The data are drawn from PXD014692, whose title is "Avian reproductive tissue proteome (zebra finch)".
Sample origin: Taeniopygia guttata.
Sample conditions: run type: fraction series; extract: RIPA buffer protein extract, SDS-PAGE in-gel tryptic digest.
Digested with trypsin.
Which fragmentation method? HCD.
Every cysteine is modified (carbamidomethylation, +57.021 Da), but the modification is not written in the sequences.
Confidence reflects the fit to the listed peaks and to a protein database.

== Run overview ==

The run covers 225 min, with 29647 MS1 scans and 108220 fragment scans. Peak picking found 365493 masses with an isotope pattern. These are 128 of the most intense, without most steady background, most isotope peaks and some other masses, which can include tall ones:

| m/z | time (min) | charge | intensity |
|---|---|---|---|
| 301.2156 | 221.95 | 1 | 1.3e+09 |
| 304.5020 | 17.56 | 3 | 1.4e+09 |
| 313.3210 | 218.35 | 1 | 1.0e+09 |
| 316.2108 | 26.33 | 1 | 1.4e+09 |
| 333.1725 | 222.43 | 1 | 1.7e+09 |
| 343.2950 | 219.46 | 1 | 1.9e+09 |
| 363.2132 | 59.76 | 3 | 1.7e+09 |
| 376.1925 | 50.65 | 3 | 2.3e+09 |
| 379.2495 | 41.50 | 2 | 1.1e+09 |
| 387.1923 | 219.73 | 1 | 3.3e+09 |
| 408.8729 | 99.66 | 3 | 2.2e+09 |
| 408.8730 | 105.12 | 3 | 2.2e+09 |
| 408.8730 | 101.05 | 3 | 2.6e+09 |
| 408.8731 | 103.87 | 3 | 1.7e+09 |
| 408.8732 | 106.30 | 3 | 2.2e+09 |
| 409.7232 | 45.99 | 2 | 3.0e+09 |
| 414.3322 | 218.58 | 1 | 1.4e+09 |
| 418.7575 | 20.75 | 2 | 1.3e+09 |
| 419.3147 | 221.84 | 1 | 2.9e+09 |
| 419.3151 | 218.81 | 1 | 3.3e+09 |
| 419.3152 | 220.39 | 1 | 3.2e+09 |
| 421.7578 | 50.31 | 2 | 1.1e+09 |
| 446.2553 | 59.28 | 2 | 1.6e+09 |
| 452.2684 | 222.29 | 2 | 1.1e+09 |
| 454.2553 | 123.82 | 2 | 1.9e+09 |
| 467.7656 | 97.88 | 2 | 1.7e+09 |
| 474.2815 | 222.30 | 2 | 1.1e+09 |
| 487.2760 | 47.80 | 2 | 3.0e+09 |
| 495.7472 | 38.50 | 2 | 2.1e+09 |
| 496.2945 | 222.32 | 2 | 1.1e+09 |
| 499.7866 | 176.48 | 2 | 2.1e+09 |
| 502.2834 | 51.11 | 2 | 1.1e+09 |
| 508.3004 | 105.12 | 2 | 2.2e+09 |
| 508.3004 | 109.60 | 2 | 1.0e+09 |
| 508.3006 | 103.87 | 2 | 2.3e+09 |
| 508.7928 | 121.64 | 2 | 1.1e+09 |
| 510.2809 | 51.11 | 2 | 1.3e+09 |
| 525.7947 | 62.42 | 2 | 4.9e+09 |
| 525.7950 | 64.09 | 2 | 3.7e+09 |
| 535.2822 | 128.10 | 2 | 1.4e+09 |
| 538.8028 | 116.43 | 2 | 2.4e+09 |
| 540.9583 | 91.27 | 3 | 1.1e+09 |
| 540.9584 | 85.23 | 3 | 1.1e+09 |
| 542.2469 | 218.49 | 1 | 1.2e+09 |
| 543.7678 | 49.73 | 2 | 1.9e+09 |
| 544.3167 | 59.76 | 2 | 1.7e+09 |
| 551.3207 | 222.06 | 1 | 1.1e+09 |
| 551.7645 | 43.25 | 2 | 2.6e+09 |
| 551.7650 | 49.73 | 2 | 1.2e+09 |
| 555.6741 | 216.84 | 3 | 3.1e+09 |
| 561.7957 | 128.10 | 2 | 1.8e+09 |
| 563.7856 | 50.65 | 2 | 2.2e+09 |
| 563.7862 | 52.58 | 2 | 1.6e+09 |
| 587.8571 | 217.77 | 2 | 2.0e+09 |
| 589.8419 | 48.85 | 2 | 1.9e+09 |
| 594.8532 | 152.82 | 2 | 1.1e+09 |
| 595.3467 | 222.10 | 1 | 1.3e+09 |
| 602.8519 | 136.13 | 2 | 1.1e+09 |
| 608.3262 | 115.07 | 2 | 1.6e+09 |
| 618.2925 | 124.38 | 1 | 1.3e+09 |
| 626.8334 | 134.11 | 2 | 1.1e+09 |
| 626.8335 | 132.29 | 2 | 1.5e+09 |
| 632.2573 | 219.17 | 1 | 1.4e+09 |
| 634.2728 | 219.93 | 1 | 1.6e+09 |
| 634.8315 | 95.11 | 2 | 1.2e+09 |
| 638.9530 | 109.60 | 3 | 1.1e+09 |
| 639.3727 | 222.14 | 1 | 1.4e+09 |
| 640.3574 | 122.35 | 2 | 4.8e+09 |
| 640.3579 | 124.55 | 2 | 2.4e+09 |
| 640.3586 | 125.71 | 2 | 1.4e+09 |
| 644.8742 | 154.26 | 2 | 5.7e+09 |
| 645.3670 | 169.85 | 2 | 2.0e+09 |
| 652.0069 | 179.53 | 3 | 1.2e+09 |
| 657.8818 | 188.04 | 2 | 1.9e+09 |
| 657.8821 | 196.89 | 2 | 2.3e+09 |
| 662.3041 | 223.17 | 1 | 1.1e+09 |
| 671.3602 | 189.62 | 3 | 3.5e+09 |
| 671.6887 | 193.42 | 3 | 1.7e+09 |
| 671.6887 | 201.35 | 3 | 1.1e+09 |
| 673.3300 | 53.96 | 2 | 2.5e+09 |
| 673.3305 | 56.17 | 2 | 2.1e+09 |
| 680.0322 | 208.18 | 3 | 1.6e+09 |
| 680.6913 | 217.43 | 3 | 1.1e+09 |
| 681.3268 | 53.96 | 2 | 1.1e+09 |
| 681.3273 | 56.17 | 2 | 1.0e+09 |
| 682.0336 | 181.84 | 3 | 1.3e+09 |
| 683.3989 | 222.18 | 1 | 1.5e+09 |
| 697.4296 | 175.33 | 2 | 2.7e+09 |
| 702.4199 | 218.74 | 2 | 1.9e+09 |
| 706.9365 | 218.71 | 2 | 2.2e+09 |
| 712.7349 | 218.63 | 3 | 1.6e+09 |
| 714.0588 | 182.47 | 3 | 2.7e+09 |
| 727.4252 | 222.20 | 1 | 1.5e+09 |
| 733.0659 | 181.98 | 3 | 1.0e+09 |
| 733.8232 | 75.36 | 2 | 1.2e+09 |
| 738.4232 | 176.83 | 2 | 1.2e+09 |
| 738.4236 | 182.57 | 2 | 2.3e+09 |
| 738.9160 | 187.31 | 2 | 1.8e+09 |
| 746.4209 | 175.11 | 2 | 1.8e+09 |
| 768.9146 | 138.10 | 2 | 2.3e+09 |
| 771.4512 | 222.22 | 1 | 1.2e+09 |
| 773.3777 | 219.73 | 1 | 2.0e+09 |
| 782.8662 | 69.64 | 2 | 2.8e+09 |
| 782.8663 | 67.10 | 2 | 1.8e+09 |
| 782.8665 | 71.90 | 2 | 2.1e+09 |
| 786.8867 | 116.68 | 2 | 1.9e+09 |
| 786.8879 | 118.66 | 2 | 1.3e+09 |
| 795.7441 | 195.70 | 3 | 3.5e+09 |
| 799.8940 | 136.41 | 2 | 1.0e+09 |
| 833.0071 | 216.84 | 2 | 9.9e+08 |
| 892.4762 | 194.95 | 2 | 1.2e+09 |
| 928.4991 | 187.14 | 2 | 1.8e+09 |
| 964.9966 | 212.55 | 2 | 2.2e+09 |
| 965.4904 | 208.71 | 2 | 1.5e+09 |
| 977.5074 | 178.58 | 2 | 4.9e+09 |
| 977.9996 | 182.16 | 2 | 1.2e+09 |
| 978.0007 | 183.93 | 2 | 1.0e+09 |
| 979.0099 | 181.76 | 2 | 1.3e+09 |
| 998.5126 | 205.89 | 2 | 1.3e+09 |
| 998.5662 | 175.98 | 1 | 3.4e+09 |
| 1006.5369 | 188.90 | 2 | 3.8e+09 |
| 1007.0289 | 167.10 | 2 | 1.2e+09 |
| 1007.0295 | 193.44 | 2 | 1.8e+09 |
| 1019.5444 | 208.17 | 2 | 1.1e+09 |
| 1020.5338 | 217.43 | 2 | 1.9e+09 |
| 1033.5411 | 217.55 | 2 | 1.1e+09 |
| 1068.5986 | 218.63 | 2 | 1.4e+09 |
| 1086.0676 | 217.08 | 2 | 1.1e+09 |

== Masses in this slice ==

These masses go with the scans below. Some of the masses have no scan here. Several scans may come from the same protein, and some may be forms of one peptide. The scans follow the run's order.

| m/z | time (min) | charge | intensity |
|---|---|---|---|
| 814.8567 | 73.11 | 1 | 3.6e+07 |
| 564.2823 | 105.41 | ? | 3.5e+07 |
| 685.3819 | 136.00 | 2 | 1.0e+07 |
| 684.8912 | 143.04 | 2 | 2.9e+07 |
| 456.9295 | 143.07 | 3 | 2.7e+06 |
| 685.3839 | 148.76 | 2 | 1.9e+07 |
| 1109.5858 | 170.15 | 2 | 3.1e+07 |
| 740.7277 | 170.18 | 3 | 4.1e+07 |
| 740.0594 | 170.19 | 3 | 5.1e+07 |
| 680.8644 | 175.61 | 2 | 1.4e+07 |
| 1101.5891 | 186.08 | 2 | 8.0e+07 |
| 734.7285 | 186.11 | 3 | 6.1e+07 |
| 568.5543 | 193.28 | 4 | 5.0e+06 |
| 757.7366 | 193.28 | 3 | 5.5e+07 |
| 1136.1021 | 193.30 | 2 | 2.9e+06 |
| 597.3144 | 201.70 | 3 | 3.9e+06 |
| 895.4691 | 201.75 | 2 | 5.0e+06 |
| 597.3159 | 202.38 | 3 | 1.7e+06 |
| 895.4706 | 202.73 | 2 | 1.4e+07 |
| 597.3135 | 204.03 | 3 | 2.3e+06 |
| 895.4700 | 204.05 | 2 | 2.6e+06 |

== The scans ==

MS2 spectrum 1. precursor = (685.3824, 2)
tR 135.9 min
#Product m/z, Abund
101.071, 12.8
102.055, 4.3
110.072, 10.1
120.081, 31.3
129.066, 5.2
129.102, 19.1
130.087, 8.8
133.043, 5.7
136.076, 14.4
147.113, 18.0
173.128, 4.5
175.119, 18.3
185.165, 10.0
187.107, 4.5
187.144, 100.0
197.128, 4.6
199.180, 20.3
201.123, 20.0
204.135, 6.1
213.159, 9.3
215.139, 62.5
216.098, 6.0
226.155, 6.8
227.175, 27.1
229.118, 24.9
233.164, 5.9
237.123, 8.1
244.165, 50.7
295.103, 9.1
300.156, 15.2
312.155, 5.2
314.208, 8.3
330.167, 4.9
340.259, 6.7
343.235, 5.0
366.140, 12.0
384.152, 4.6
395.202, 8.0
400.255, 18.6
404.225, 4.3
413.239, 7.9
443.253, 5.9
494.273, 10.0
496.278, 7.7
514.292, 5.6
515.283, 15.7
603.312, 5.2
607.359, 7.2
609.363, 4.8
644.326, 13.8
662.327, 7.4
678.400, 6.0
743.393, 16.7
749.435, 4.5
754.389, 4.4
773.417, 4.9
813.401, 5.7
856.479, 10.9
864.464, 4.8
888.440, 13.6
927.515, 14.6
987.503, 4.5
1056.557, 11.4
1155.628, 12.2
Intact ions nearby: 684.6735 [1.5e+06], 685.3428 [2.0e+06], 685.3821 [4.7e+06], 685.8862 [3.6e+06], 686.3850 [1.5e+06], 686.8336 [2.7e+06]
Potential peptides: {"TIVEALVEN(deam)GVPK": "99%"}
From: NAD(P)-binding domain-containing protein (A0A674H3V4)
Annotated peaks:
* 102.055 = immonium E
* 129.102 = y1-H2O+
* 130.087 = y1-NH3+
* 147.113 = y1+
* 185.165 = int(IV-CO)
* 187.144 = a2+
* 197.128 = b2-H2O+
* 201.123 = int(VE-CO)
* 213.159 = int(IV)
* 215.139 = b2+
* 226.155 = y2-H2O+
* 229.118 = int(VE)
* 244.165 = y2+
* 300.156 = int(VEA)
* 314.208 = b3+
* 343.235 = y3+
* 400.255 = y4+
* 413.239 = int(IVEA)
* 443.253 = b4+
* 496.278 = b5-H2O+
* 514.292 = b5+
* 515.283 = y5+
* 609.363 = b6-H2O+
* 644.326 = y6+
* 743.393 = y7+
* 856.479 = y8+
* 927.515 = y9+
* 1056.557 = y10+
* 1155.628 = y11+

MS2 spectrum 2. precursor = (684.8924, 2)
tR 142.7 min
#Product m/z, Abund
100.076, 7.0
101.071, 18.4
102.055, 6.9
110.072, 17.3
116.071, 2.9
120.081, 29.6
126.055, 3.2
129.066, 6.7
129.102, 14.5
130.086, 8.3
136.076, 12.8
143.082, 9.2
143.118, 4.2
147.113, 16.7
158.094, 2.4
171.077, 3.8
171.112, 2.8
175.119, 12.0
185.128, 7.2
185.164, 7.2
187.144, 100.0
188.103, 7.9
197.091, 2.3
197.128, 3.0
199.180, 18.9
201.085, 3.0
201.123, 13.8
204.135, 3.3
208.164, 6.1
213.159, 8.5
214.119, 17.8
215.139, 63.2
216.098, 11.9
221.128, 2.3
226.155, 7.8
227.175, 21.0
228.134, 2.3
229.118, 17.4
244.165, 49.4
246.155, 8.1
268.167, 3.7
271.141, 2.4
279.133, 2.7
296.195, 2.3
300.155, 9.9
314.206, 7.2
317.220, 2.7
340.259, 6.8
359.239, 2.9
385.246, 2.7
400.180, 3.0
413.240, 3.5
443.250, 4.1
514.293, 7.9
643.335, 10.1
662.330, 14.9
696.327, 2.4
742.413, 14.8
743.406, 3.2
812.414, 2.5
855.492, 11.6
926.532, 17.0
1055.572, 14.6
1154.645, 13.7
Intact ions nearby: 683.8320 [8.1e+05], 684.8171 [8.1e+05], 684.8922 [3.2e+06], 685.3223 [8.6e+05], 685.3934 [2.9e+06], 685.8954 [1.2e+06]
Against scan 1, the neutral mass is about 0.98 Da lighter. The peaks in common include that scan's b2+, b3+, b4+, b5+, y1+ and y2+. Shifted by that mass: scan 1's y6+ to 643.335, y7+ to 742.413, y9+ to 926.532, y10+ to 1055.572, y11+ to 1154.645.
Potential peptides: {"TIVEALVENGVPK": "99%"}
From: NAD(P)-binding domain-containing protein (A0A674H3V4)
Annotated peaks:
* 102.055 = immonium E
* 129.102 = y1-H2O+
* 130.086 = y1-NH3+
* 147.113 = y1+
* 185.128 = int(AL)
* 185.164 = int(IV-CO)
* 187.144 = a2+
* 197.128 = b2-H2O+
* 201.085 = int(EA)
* 201.123 = int(VE-CO)
* 213.159 = int(IV)
* 215.139 = b2+
* 226.155 = y2-H2O+
* 229.118 = int(VE)
* 244.165 = y2+
* 271.141 = int(NGV)
* 296.195 = b3-H2O+
* 300.155 = int(VEA)
* 314.206 = b3+
* 400.180 = int(VENG)
* 413.240 = int(IVEA)
* 443.250 = b4+
* 514.293 = b5+
* 643.335 = y6+
* 742.413 = y7+
* 855.492 = b8+
* 926.532 = y9+
* 1055.572 = y10+
* 1154.645 = y11+

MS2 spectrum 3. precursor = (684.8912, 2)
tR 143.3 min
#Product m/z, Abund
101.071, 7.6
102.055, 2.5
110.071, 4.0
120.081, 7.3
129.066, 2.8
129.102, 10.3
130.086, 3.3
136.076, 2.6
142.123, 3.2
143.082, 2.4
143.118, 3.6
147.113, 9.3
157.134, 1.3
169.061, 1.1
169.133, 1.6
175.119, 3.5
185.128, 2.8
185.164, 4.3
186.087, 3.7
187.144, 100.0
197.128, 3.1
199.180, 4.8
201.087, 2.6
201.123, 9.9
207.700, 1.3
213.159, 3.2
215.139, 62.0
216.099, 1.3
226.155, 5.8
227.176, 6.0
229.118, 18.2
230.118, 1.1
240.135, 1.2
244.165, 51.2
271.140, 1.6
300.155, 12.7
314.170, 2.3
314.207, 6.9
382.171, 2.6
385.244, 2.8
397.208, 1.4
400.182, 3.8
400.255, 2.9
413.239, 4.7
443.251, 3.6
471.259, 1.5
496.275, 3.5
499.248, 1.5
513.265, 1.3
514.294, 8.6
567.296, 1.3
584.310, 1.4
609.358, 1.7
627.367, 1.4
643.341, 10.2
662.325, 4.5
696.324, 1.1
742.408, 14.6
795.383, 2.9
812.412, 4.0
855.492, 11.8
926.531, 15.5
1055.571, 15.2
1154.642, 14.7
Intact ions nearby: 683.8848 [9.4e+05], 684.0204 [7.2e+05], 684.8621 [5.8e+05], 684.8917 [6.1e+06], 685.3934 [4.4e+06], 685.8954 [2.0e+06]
The same precursor as scan 2. The peaks in common include scan 2's b4+, y1+, y2+, y6+, y7+, y9+, y10+ and y11+.
Potential peptides: {"TIVEALVENGVPK": "99%"}
From: NAD(P)-binding domain-containing protein (A0A674H3V4)
Annotated peaks:
* 102.055 = immonium E
* 129.102 = y1-H2O+
* 130.086 = y1-NH3+
* 147.113 = y1+
* 157.134 = int(AL-CO)
* 185.128 = int(AL)
* 185.164 = int(IV-CO)
* 187.144 = a2+
* 197.128 = b2-H2O+
* 201.087 = int(EA)
* 201.123 = int(VE-CO)
* 213.159 = int(IV)
* 215.139 = b2+
* 226.155 = y2-H2O+
* 229.118 = int(VE)
* 244.165 = y2+
* 271.140 = int(NGV)
* 300.155 = int(VEA)
* 314.170 = int(EAL)
* 314.207 = b3+
* 400.182 = int(VENG)
* 400.255 = y4+
* 413.239 = int(IVEA)
* 443.251 = b4+
* 496.275 = b5-H2O+
* 609.358 = b6-H2O+
* 627.367 = b6+
* 643.341 = y6+
* 742.408 = y7+
* 926.531 = y9+
* 1055.571 = y10+
* 1154.642 = y11+

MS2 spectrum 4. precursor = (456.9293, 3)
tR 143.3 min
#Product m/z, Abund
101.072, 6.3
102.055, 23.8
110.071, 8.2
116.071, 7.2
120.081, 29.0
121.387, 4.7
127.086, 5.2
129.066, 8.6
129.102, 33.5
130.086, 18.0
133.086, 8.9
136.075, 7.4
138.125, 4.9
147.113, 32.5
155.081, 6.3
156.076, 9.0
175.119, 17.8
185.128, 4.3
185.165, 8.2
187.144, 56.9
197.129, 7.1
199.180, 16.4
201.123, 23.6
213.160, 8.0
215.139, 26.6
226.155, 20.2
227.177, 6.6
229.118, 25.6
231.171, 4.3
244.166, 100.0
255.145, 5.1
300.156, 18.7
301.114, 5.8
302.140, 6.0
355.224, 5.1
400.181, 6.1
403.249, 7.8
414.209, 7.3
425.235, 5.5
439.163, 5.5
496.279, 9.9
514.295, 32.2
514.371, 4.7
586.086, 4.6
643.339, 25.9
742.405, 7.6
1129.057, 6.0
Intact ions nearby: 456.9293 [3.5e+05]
The same neutral mass as scan 3, at another charge and at about the same time. Shared peaks include scan 3's b2+, y1+, y2+, y6+ and y7+.
Potential peptides: {"TIVEALVENGVPK": "99%"}
From: NAD(P)-binding domain-containing protein (A0A674H3V4)
Annotated peaks:
* 102.055 = immonium E
* 129.102 = y1-H2O+
* 130.086 = y1-NH3+
* 147.113 = y1+
* 185.128 = int(AL)
* 185.165 = int(IV-CO)
* 187.144 = a2+
* 197.129 = b2-H2O+
* 201.123 = int(VE-CO)
* 213.160 = int(IV)
* 215.139 = b2+
* 226.155 = y2-H2O+
* 229.118 = int(VE)
* 244.166 = y2+
* 300.156 = int(VEA)
* 301.114 = int(ENG)
* 400.181 = int(VENG)
* 425.235 = b4-H2O+
* 496.279 = b5-H2O+
* 514.295 = b5+
* 643.339 = y6+
* 742.405 = y7+

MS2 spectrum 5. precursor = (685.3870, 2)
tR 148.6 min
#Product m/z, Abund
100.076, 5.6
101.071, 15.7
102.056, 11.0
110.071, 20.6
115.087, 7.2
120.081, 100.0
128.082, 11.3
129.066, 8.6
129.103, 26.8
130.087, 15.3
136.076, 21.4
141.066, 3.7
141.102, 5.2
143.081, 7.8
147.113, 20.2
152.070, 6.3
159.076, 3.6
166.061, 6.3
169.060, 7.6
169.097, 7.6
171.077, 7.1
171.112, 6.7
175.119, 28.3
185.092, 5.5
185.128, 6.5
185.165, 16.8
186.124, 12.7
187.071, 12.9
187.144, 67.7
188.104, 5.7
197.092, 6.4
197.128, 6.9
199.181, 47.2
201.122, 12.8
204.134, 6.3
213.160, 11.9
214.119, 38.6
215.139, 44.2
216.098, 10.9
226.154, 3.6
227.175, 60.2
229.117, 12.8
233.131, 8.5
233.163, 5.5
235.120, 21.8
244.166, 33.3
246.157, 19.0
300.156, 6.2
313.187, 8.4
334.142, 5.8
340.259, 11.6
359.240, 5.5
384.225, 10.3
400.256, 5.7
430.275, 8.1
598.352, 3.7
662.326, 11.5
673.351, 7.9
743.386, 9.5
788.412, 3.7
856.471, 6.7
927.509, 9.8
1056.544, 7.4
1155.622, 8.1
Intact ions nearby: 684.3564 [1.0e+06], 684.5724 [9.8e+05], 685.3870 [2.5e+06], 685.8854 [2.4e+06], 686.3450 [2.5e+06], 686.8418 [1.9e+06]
Same precursor as scan 1, but 13 min later. Shared peaks include that scan's y1+, y2+, y4+, y7+, y8+, y9+, y10+ and y11+.
Potential peptides: {"TIVEALVEN(deam)GVPK": "95%"}
From: NAD(P)-binding domain-containing protein (A0A674H3V4)
Annotated peaks:
* 102.056 = immonium E
* 129.103 = y1-H2O+
* 130.087 = y1-NH3+
* 147.113 = y1+
* 187.144 = a2+
* 197.128 = b2-H2O+
* 215.139 = b2+
* 226.154 = y2-H2O+
* 244.166 = y2+
* 300.156 = int(VEA)
* 400.256 = y4+
* 743.386 = y7+
* 856.471 = y8+
* 927.509 = y9+
* 1056.544 = y10+
* 1155.622 = y11+

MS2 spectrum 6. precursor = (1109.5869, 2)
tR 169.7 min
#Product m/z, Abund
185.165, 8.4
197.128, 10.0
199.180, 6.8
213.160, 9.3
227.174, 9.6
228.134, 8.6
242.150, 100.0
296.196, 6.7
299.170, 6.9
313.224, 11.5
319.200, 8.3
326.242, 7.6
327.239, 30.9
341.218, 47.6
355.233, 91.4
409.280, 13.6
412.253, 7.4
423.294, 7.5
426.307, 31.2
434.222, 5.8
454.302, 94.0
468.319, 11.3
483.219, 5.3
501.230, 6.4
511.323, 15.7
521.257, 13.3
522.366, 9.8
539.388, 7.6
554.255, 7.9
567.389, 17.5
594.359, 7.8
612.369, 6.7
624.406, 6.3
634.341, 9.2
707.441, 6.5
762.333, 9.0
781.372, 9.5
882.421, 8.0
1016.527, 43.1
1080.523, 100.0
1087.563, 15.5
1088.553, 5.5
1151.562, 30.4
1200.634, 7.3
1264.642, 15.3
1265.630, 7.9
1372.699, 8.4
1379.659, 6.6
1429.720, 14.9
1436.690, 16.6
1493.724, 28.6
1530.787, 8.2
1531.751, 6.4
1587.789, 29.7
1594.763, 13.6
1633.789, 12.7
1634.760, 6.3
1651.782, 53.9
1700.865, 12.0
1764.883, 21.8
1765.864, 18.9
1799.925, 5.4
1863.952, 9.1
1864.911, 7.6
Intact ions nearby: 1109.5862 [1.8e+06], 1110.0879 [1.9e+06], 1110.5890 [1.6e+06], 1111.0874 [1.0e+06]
Potential peptides: {"GALIVIGTGGDLAPTTM(ox)LSDATK": "99%"}
From: NAD(P)-binding domain-containing protein (A0A674H3V4)
Annotated peaks:
* 185.165 = int(IV-CO)
* 199.180 = int(LI-CO)
* 213.160 = int(IV)
* 227.174 = int(LI)
* 242.150 = b3+
* 319.200 = y3+
* 326.242 = int(LIV)
* 327.239 = a4+
* 355.233 = b4+
* 426.307 = a5+
* 434.222 = y4+
* 454.302 = b5+
* 521.257 = y5+
* 539.388 = a6+
* 567.389 = b6+
* 624.406 = b7+
* 634.341 = y6+
* 707.441 = b8-H2O+
* 781.372 = y7+
* 882.421 = y8+
* 1016.527 = y10-CH4SO+
* 1080.523 = y10+
* 1087.563 = y11-CH4SO+
* 1151.562 = y11+
* 1264.642 = y12+
* 1372.699 = y14-CH4SO+
* 1379.659 = y13+
* 1429.720 = y15-CH4SO+
* 1436.690 = y14+
* 1493.724 = y15+
* 1587.789 = y17-CH4SO+
* 1594.763 = y16+
* 1633.789 = y17-H2O+
* 1634.760 = y17-NH3+
* 1651.782 = y17+
* 1700.865 = y18-CH4SO+
* 1764.883 = y18+
* 1863.952 = y19+

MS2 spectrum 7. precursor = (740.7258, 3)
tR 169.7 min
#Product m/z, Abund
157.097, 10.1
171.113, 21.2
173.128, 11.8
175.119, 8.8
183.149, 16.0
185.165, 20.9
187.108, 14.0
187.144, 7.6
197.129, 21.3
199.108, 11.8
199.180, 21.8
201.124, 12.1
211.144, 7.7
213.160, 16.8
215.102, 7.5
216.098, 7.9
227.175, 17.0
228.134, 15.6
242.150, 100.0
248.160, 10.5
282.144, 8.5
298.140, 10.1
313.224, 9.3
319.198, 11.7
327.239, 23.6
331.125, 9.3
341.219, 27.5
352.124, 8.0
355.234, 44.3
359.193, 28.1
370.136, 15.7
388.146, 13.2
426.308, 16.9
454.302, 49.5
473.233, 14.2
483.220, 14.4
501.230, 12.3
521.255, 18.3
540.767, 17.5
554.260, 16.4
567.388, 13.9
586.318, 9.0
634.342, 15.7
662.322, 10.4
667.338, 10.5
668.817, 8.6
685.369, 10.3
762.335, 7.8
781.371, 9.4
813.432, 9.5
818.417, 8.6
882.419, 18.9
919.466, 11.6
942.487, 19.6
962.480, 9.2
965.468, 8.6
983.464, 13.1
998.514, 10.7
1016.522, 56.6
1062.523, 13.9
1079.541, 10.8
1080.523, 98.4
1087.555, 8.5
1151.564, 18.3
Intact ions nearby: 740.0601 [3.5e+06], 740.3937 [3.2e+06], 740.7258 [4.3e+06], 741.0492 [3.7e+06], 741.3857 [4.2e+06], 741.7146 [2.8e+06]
Potential peptides: {"GALIVIGTGGDLAPTTM(ox)LSDATK with an M+2 precursor": "99%"}
From: NAD(P)-binding domain-containing protein (A0A674H3V4)
Annotated peaks:
* 171.113 = int(IG)
* 173.128 = int(LS-CO)
* 185.165 = int(IV-CO)
* 199.108 = int(PT)
* 199.180 = int(LI-CO)
* 201.124 = int(LS)
* 213.160 = int(IV)
* 216.098 = int(GTG)
* 227.175 = int(LI)
* 242.150 = b3+
* 248.160 = y2+
* 319.198 = y3+
* 327.239 = a4+
* 331.125 = int(TGGD)
* 355.234 = b4+
* 426.308 = a5+
* 454.302 = b5+
* 521.255 = y5+
* 540.767 = y10++
* 567.388 = b6+
* 634.342 = y6+
* 781.371 = y7+
* 882.419 = y8+
* 965.468 = y9-H2O+
* 983.464 = y9+
* 1016.522 = y10-CH4SO+
* 1062.523 = y10-H2O+
* 1080.523 = y10+
* 1151.564 = y11+

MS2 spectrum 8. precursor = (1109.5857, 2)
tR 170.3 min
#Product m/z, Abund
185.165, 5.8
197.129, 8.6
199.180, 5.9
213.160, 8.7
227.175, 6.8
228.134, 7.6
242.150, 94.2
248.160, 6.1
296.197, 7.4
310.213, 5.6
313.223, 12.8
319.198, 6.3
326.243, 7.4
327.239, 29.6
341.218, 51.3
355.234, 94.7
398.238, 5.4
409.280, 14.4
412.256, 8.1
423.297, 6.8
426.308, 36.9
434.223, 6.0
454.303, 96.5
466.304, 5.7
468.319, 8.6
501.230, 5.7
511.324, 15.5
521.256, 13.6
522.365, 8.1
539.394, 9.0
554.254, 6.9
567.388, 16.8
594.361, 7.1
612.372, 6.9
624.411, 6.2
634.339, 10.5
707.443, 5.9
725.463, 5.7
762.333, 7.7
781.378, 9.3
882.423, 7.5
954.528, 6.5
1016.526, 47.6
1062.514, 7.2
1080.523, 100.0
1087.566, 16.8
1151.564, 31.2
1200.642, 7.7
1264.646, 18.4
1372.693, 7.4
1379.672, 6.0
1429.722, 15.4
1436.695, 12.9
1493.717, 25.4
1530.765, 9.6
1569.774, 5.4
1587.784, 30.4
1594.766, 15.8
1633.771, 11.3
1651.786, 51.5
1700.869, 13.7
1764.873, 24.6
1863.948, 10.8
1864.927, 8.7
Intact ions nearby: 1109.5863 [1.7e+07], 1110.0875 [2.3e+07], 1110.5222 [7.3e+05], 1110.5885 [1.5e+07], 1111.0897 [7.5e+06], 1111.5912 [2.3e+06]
Same precursor as scan 6. The peaks in common include scan 6's y12+, y13+, y14+, y15+, y16+, y17+, y18+ and y19+.
Potential peptides: {"GALIVIGTGGDLAPTTM(ox)LSDATK": "99%"}
From: NAD(P)-binding domain-containing protein (A0A674H3V4)
Annotated peaks:
* 185.165 = int(IV-CO)
* 199.180 = int(LI-CO)
* 213.160 = int(IV)
* 227.175 = int(LI)
* 242.150 = b3+
* 248.160 = y2+
* 319.198 = y3+
* 326.243 = int(LIV)
* 327.239 = a4+
* 355.234 = b4+
* 426.308 = a5+
* 434.223 = y4+
* 454.303 = b5+
* 521.256 = y5+
* 539.394 = a6+
* 567.388 = b6+
* 624.411 = b7+
* 634.339 = y6+
* 707.443 = b8-H2O+
* 725.463 = b8+
* 781.378 = y7+
* 882.423 = y8+
* 954.528 = b11+
* 1016.526 = y10-CH4SO+
* 1062.514 = y10-H2O+
* 1080.523 = y10+
* 1087.566 = y11-CH4SO+
* 1151.564 = y11+
* 1200.642 = y12-CH4SO+
* 1264.646 = y12+
* 1372.693 = y14-CH4SO+
* 1379.672 = y13+
* 1429.722 = y15-CH4SO+
* 1436.695 = y14+
* 1493.717 = y15+
* 1530.765 = y16-CH4SO+
* 1587.784 = y17-CH4SO+
* 1594.766 = y16+
* 1633.771 = y17-H2O+
* 1651.786 = y17+
* 1700.869 = y18-CH4SO+
* 1764.873 = y18+
* 1863.948 = y19+

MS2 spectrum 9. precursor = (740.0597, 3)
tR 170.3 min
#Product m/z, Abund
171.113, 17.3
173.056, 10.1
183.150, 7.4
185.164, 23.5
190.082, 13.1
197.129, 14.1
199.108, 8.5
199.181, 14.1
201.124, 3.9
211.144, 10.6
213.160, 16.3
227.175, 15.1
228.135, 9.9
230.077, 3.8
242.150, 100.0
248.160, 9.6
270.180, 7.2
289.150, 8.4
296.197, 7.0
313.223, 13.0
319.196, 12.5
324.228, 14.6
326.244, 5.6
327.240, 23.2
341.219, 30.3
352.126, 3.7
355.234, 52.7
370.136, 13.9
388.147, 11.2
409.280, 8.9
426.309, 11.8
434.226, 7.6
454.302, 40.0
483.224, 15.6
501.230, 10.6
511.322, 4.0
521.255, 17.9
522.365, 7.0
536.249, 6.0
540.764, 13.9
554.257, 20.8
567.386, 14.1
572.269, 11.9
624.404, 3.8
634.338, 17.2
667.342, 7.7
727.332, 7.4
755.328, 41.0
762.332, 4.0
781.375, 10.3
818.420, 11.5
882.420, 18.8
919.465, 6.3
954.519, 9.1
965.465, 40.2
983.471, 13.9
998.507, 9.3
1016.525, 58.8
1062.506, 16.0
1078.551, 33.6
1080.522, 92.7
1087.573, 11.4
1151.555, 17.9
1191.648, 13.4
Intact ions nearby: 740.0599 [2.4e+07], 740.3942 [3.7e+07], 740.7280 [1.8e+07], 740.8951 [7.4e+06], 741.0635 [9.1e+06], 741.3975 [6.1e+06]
The same neutral mass as scan 8, in a different charge state and at about the same time. Shared peaks include that scan's y3+, y4+, y5+, y6+, y7+, y8+, y10+ and y11+.
Potential peptides: {"GALIVIGTGGDLAPTTM(ox)LSDATK": "99%"}
From: NAD(P)-binding domain-containing protein (A0A674H3V4)
Annotated peaks:
* 171.113 = int(IG)
* 173.056 = int(GD)
* 185.164 = int(IV-CO)
* 199.108 = int(PT)
* 199.181 = int(LI-CO)
* 201.124 = int(LS)
* 213.160 = int(IV)
* 227.175 = int(LI)
* 230.077 = int(GGD)
* 242.150 = b3+
* 248.160 = y2+
* 270.180 = int(VIG)
* 319.196 = y3+
* 326.244 = int(LIV)
* 327.240 = a4+
* 355.234 = b4+
* 426.309 = a5+
* 434.226 = y4+
* 454.302 = b5+
* 521.255 = y5+
* 540.764 = y10++
* 567.386 = b6+
* 624.404 = b7+
* 634.338 = y6+
* 781.375 = y7+
* 818.420 = y8-CH4SO+
* 882.420 = y8+
* 954.519 = b11+
* 965.465 = y9-H2O+
* 983.471 = y9+
* 1016.525 = y10-CH4SO+
* 1062.506 = y10-H2O+
* 1080.522 = y10+
* 1151.555 = y11+

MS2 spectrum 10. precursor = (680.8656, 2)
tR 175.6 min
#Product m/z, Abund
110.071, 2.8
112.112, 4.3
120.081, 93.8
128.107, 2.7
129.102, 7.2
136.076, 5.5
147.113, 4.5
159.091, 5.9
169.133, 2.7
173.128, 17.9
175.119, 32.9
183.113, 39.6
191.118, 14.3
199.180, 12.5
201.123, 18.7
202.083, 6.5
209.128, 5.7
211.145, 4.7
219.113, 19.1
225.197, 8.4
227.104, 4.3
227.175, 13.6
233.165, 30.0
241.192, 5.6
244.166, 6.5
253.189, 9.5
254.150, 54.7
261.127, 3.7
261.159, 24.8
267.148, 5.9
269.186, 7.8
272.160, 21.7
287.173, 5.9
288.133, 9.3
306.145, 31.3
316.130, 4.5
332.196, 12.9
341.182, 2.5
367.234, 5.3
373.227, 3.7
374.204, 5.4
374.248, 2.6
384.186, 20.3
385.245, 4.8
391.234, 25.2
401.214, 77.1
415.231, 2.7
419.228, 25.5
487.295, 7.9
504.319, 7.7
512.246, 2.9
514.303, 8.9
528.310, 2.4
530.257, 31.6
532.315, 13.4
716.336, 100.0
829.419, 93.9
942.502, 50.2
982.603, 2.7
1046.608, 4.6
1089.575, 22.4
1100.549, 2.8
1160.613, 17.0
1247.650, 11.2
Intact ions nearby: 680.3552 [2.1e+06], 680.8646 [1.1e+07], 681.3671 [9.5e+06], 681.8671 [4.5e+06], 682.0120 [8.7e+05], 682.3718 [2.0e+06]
Potential peptides: {"LSAFLLWEPER": "99%"}
From: NAD(P)-binding domain-containing protein (A0A674H3V4)
Annotated peaks:
* 120.081 = immonium F
* 159.091 = immonium W
* 173.128 = a2+
* 175.119 = y1+
* 183.113 = b2-H2O+
* 191.118 = int(AF-CO)
* 199.180 = int(LL-CO)
* 201.123 = b2+
* 219.113 = int(AF)
* 227.104 = int(EP)
* 227.175 = int(LL)
* 233.165 = int(FL-CO)
* 244.166 = a3+
* 254.150 = b3-H2O+
* 261.159 = int(FL)
* 272.160 = b3+
* 288.133 = int(WE-CO)
* 306.145 = int(SAF)
* 316.130 = int(WE)
* 332.196 = int(AFL)
* 384.186 = y3-NH3+
* 391.234 = a4+
* 401.214 = y3+
* 419.228 = b4+
* 504.319 = a5+
* 512.246 = y4-H2O+
* 514.303 = b5-H2O+
* 530.257 = y4+
* 532.315 = b5+
* 716.336 = y5+
* 829.419 = y6+
* 942.502 = y7+
* 1089.575 = y8+
* 1160.613 = y9+
* 1247.650 = y10+

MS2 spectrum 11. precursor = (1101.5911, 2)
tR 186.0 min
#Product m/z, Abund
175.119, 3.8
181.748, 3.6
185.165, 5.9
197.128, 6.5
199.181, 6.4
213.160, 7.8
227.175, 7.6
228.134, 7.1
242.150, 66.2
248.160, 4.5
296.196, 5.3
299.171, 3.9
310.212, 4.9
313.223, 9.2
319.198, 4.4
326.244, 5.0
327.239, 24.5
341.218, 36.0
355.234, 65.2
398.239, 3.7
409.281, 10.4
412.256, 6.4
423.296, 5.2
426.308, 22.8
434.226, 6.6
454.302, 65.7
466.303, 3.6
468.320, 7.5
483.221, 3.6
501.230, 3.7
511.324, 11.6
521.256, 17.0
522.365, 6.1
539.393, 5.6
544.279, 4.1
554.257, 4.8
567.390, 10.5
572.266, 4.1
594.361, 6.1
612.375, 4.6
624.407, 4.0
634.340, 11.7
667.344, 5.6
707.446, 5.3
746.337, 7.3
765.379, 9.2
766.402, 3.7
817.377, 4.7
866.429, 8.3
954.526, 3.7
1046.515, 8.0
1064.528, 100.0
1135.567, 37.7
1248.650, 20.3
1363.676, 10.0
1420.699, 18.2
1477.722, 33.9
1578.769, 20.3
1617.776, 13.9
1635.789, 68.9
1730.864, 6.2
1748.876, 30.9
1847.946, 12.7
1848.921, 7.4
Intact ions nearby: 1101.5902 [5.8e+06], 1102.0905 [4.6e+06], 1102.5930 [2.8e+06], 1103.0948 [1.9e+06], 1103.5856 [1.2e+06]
Relative to scan 8, this peptide measures about 15.99 Da lighter. The peaks in common include scan 8's b6+, b7+, b11+, y2+, y3+, y4+, y5+ and y6+. Moved by the same mass: scan 8's y7+ to 765.379, y8+ to 866.429, y10+ to 1064.528, y11+ to 1135.567, y12+ to 1248.650.
Potential peptides: {"GALIVIGTGGDLAPTTMLSDATK": "99%"}
From: NAD(P)-binding domain-containing protein (A0A674H3V4)
Annotated peaks:
* 185.165 = int(IV-CO)
* 199.181 = int(LI-CO)
* 213.160 = int(IV)
* 227.175 = int(LI)
* 242.150 = b3+
* 248.160 = y2+
* 319.198 = y3+
* 326.244 = int(LIV)
* 327.239 = a4+
* 355.234 = b4+
* 426.308 = a5+
* 434.226 = y4+
* 454.302 = b5+
* 521.256 = y5+
* 539.393 = a6+
* 544.279 = int(PTTML)
* 567.390 = b6+
* 624.407 = b7+
* 634.340 = y6+
* 707.446 = b8-H2O+
* 765.379 = y7+
* 866.429 = y8+
* 954.526 = b11+
* 1046.515 = y10-H2O+
* 1064.528 = y10+
* 1135.567 = y11+
* 1248.650 = y12+
* 1363.676 = y13+
* 1420.699 = y14+
* 1477.722 = y15+
* 1578.769 = y16+
* 1617.776 = y17-H2O+
* 1635.789 = y17+
* 1730.864 = y18-H2O+
* 1748.876 = y18+
* 1847.946 = y19+

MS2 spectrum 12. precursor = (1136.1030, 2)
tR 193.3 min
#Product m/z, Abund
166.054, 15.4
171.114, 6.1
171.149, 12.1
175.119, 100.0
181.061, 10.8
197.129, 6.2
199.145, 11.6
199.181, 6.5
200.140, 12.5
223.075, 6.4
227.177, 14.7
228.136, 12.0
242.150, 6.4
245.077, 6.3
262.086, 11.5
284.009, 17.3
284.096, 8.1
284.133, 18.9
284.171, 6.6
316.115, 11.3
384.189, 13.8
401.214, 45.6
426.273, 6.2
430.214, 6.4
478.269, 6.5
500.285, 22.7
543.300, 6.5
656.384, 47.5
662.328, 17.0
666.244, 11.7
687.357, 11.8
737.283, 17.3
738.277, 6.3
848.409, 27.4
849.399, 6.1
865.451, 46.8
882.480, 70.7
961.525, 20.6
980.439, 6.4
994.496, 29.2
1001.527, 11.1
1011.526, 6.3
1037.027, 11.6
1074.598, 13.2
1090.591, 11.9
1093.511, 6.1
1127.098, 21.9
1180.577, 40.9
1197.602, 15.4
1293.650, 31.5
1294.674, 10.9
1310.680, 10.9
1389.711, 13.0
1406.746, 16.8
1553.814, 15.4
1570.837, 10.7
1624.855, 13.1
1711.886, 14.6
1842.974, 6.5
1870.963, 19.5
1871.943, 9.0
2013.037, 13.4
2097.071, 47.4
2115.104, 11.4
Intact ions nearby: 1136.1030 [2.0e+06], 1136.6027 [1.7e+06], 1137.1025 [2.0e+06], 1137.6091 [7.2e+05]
Potential peptides: {"VVACLSAFLLWEPERVPER": "99%"}
From: NAD(P)-binding domain-containing protein (A0A674H3V4)
Annotated peaks:
* 171.114 = int(VA)
* 171.149 = a2+
* 175.119 = y1+
* 197.129 = int(VP)
* 199.145 = b2+
* 199.181 = int(LL-CO)
* 227.177 = int(LL)
* 384.189 = y3-NH3+
* 401.214 = y3+
* 430.214 = b4+
* 500.285 = y4+
* 543.300 = b5+
* 656.384 = y5+
* 865.451 = y7-NH3+
* 882.480 = y7+
* 961.525 = b9+
* 994.496 = y8-NH3+
* 1001.527 = y16++
* 1011.526 = y8+
* 1037.027 = y17++
* 1074.598 = b10+
* 1127.098 = p-H2O++
* 1180.577 = y9-NH3+
* 1197.602 = y9+
* 1293.650 = y10-NH3+
* 1310.680 = y10+
* 1389.711 = b12+
* 1406.746 = y11-NH3+
* 1553.814 = y12-NH3+
* 1570.837 = y12+
* 1624.855 = y13-NH3+
* 1711.886 = y14-NH3+
* 1870.963 = b16+
* 2097.071 = b18+

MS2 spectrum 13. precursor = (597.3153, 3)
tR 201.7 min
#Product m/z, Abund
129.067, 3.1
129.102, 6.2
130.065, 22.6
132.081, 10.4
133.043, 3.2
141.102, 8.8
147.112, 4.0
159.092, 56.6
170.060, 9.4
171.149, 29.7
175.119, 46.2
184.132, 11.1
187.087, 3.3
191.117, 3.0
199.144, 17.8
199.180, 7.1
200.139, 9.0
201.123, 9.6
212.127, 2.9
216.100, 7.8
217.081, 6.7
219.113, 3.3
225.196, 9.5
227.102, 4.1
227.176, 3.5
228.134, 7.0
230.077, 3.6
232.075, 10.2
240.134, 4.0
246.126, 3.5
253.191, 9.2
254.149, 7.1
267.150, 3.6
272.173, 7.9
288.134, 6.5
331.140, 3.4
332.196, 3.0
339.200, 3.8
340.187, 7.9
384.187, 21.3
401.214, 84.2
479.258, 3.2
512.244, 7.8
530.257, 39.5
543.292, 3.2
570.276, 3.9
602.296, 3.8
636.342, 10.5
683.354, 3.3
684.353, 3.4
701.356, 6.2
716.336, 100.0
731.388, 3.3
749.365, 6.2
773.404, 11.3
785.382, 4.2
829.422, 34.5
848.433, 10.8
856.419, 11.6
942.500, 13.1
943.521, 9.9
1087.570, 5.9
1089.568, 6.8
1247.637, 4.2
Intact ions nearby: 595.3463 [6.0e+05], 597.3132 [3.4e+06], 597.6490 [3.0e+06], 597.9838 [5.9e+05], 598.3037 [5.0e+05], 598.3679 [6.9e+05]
Relative to scan 10, the neutral mass is about 429.21 Da heavier. The peaks in common include scan 10's y1+, y3+, y4+, y5+, y6+, y7+, y8+ and y10+. Shifted by that mass: scan 10's b3+ to 701.356 (b7+ here), b4+ to 848.433 (b8+ here).
Potential peptides: {"VVACLSAFLLWEPER": "99%"}
From: NAD(P)-binding domain-containing protein (A0A674H3V4)
Annotated peaks:
* 133.043 = immonium C(cam)
* 159.092 = immonium W
* 171.149 = a2+
* 175.119 = y1+
* 191.117 = int(AF-CO)
* 199.144 = b2+
* 199.180 = int(LL-CO)
* 201.123 = int(LS)
* 219.113 = int(AF)
* 227.102 = int(EP)
* 227.176 = int(LL)
* 232.075 = int(AC)
* 332.196 = int(AFL)
* 384.187 = y3-NH3+
* 401.214 = y3+
* 512.244 = y4-H2O+
* 530.257 = y4+
* 543.292 = b5+
* 683.354 = b7-H2O+
* 701.356 = b7+
* 716.336 = y5+
* 829.422 = y6+
* 848.433 = b8+
* 942.500 = y7+
* 1089.568 = y8+
* 1247.637 = y10+

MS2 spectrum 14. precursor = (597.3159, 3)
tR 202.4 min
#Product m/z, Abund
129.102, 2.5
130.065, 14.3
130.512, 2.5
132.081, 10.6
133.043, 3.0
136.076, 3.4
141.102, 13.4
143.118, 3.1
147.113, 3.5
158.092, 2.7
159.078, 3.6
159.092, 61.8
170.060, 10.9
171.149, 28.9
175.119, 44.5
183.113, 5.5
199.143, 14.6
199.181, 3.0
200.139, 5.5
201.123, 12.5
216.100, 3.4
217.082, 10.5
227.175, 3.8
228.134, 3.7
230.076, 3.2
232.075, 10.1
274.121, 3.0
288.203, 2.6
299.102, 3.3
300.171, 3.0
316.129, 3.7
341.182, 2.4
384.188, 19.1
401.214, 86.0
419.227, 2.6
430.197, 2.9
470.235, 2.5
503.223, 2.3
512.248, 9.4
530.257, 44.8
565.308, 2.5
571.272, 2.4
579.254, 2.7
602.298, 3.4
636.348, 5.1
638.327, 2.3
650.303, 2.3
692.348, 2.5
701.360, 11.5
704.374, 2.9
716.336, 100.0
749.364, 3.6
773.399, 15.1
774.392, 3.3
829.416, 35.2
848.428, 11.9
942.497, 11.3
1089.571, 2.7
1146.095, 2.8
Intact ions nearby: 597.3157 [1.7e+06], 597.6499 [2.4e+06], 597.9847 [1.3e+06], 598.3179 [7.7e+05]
The same precursor as scan 13. Shared peaks include scan 13's b8+, y1+, y3+, y4+, y5+, y6+, y7+ and y8+.
Potential peptides: {"VVACLSAFLLWEPER": "99%"}
From: NAD(P)-binding domain-containing protein (A0A674H3V4)
Annotated peaks:
* 133.043 = immonium C(cam)
* 158.092 = y1-NH3+
* 159.078 = int(SA)
* 159.092 = immonium W
* 171.149 = a2+
* 175.119 = y1+
* 183.113 = int(LS-H2O)
* 199.143 = b2+
* 199.181 = int(LL-CO)
* 201.123 = int(LS)
* 227.175 = int(LL)
* 232.075 = int(AC)
* 274.121 = int(CL)
* 300.171 = int(LW)
* 316.129 = int(WE)
* 384.188 = y3-NH3+
* 401.214 = y3+
* 419.227 = int(LSAF)
* 512.248 = y4-H2O+
* 530.257 = y4+
* 701.360 = b7+
* 716.336 = y5+
* 829.416 = y6+
* 848.428 = b8+
* 942.497 = y7+
* 1089.571 = y8+

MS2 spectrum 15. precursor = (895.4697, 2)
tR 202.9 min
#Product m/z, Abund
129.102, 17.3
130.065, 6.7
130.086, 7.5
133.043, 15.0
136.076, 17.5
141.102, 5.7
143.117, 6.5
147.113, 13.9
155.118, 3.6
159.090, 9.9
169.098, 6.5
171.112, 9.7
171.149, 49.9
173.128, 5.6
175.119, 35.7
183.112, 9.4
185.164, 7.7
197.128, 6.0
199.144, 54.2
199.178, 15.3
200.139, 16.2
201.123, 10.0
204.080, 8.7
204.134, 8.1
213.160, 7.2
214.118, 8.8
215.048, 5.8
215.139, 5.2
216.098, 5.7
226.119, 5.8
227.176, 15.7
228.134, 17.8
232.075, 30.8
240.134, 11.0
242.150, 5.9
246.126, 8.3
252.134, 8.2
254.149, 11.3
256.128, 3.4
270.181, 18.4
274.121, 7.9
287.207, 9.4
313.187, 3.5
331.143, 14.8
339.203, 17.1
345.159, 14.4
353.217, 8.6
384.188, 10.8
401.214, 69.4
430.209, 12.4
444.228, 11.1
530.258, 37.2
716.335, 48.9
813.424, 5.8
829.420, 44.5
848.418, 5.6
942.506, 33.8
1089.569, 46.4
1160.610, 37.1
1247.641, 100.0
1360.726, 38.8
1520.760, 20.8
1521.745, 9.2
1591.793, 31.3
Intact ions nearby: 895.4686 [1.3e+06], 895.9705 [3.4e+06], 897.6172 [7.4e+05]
The same neutral mass as scan 13, in a different charge state. Recurring here: scan 13's y1+, y3+, y4+, y5+, y6+, y7+, y8+ and y10+.
Potential peptides: {"VVACLSAFLLWEPER": "99%"}
From: NAD(P)-binding domain-containing protein (A0A674H3V4)
Annotated peaks:
* 133.043 = immonium C(cam)
* 143.117 = int(VA-CO)
* 159.090 = immonium W
* 171.112 = int(VA)
* 171.149 = a2+
* 173.128 = int(LS-CO)
* 175.119 = y1+
* 183.112 = int(LS-H2O)
* 199.144 = b2+
* 201.123 = int(LS)
* 204.080 = int(AC-CO)
* 227.176 = int(LL)
* 232.075 = int(AC)
* 246.126 = int(CL-CO)
* 270.181 = b3+
* 274.121 = int(CL)
* 331.143 = int(VAC)
* 345.159 = int(ACL)
* 384.188 = y3-NH3+
* 401.214 = y3+
* 430.209 = b4+
* 444.228 = int(VACL)
* 530.258 = y4+
* 716.335 = y5+
* 829.420 = y6+
* 942.506 = y7+
* 1089.569 = y8+
* 1160.610 = y9+
* 1247.641 = y10+
* 1360.726 = y11+
* 1520.760 = y12+
* 1591.793 = y13+

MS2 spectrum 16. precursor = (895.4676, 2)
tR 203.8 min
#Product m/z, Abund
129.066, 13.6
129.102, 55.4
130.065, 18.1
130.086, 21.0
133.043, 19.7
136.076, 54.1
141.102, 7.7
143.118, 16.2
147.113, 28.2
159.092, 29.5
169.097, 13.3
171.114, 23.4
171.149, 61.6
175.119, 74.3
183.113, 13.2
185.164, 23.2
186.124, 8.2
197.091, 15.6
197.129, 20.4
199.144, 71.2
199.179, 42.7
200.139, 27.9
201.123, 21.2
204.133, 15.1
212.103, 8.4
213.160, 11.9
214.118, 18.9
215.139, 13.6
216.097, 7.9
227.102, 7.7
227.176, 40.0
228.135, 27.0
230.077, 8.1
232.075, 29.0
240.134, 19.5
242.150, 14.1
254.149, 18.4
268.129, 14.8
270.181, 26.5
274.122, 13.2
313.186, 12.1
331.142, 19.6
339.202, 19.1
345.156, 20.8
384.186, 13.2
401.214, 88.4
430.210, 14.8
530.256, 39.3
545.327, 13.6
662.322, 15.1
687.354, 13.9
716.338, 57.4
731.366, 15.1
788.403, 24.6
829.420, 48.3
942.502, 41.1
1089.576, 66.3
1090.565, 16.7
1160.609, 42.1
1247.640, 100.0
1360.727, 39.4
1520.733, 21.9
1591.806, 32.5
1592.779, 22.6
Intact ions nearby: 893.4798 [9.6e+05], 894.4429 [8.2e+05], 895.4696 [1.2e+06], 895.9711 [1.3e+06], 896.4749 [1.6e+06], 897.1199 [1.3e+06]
Same neutral mass as scan 13, in a different charge state, but 2 min later. Recurring here: that scan's y1+, y3+, y4+, y5+, y6+, y7+, y8+ and y10+.
Potential peptides: {"VVACLSAFLLWEPER": "99%"}
From: NAD(P)-binding domain-containing protein (A0A674H3V4)
Annotated peaks:
* 133.043 = immonium C(cam)
* 143.118 = int(VA-CO)
* 159.092 = immonium W
* 171.114 = int(VA)
* 171.149 = a2+
* 175.119 = y1+
* 183.113 = int(LS-H2O)
* 199.144 = b2+
* 199.179 = int(LL-CO)
* 201.123 = int(LS)
* 227.102 = int(EP)
* 227.176 = int(LL)
* 232.075 = int(AC)
* 270.181 = b3+
* 274.122 = int(CL)
* 331.142 = int(VAC)
* 345.156 = int(ACL)
* 384.186 = y3-NH3+
* 401.214 = y3+
* 430.210 = b4+
* 530.256 = y4+
* 716.338 = y5+
* 829.420 = y6+
* 942.502 = y7+
* 1089.576 = y8+
* 1160.609 = y9+
* 1247.640 = y10+
* 1360.727 = y11+
* 1591.806 = y13+

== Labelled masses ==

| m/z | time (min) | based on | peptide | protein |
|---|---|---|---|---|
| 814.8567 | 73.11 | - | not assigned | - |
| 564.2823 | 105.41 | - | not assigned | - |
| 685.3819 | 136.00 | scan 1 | TIVEALVEN(deam)GVPK | NAD(P)-binding domain-containing protein (A0A674H3V4) |
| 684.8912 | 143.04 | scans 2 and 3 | TIVEALVENGVPK | NAD(P)-binding domain-containing protein (A0A674H3V4) |
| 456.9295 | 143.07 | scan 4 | TIVEALVENGVPK | NAD(P)-binding domain-containing protein (A0A674H3V4) |
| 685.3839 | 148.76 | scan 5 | TIVEALVEN(deam)GVPK | NAD(P)-binding domain-containing protein (A0A674H3V4) |
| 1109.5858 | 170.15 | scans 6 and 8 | GALIVIGTGGDLAPTTM(ox)LSDATK | NAD(P)-binding domain-containing protein (A0A674H3V4) |
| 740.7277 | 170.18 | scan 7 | GALIVIGTGGDLAPTTM(ox)LSDATK with an M+2 precursor | NAD(P)-binding domain-containing protein (A0A674H3V4) |
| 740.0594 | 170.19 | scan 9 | GALIVIGTGGDLAPTTM(ox)LSDATK | NAD(P)-binding domain-containing protein (A0A674H3V4) |
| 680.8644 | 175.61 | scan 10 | LSAFLLWEPER | NAD(P)-binding domain-containing protein (A0A674H3V4) |
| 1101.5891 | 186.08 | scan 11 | GALIVIGTGGDLAPTTMLSDATK | NAD(P)-binding domain-containing protein (A0A674H3V4) |
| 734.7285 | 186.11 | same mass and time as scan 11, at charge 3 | GALIVIGTGGDLAPTTMLSDATK | NAD(P)-binding domain-containing protein (A0A674H3V4) |
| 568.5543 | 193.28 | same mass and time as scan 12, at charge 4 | VVACLSAFLLWEPERVPER | NAD(P)-binding domain-containing protein (A0A674H3V4) |
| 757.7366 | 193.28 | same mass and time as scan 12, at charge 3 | VVACLSAFLLWEPERVPER | NAD(P)-binding domain-containing protein (A0A674H3V4) |
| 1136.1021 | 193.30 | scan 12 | VVACLSAFLLWEPERVPER | NAD(P)-binding domain-containing protein (A0A674H3V4) |
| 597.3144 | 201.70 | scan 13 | VVACLSAFLLWEPER | NAD(P)-binding domain-containing protein (A0A674H3V4) |
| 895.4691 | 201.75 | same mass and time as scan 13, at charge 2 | VVACLSAFLLWEPER | NAD(P)-binding domain-containing protein (A0A674H3V4) |
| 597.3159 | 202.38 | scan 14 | VVACLSAFLLWEPER | NAD(P)-binding domain-containing protein (A0A674H3V4) |
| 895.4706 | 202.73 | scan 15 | VVACLSAFLLWEPER | NAD(P)-binding domain-containing protein (A0A674H3V4) |
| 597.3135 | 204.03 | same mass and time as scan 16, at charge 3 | VVACLSAFLLWEPER | NAD(P)-binding domain-containing protein (A0A674H3V4) |
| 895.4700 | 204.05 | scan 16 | VVACLSAFLLWEPER | NAD(P)-binding domain-containing protein (A0A674H3V4) |

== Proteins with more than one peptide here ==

- Scans 1, 2, 3, 4, 5, 6, 7, 8, 9, 10, 11, 12, 13, 14, 15 and 16: 5 peptides of NAD(P)-binding domain-containing protein (A0A674H3V4). These scans cover residues 105-159 of its 244 residues.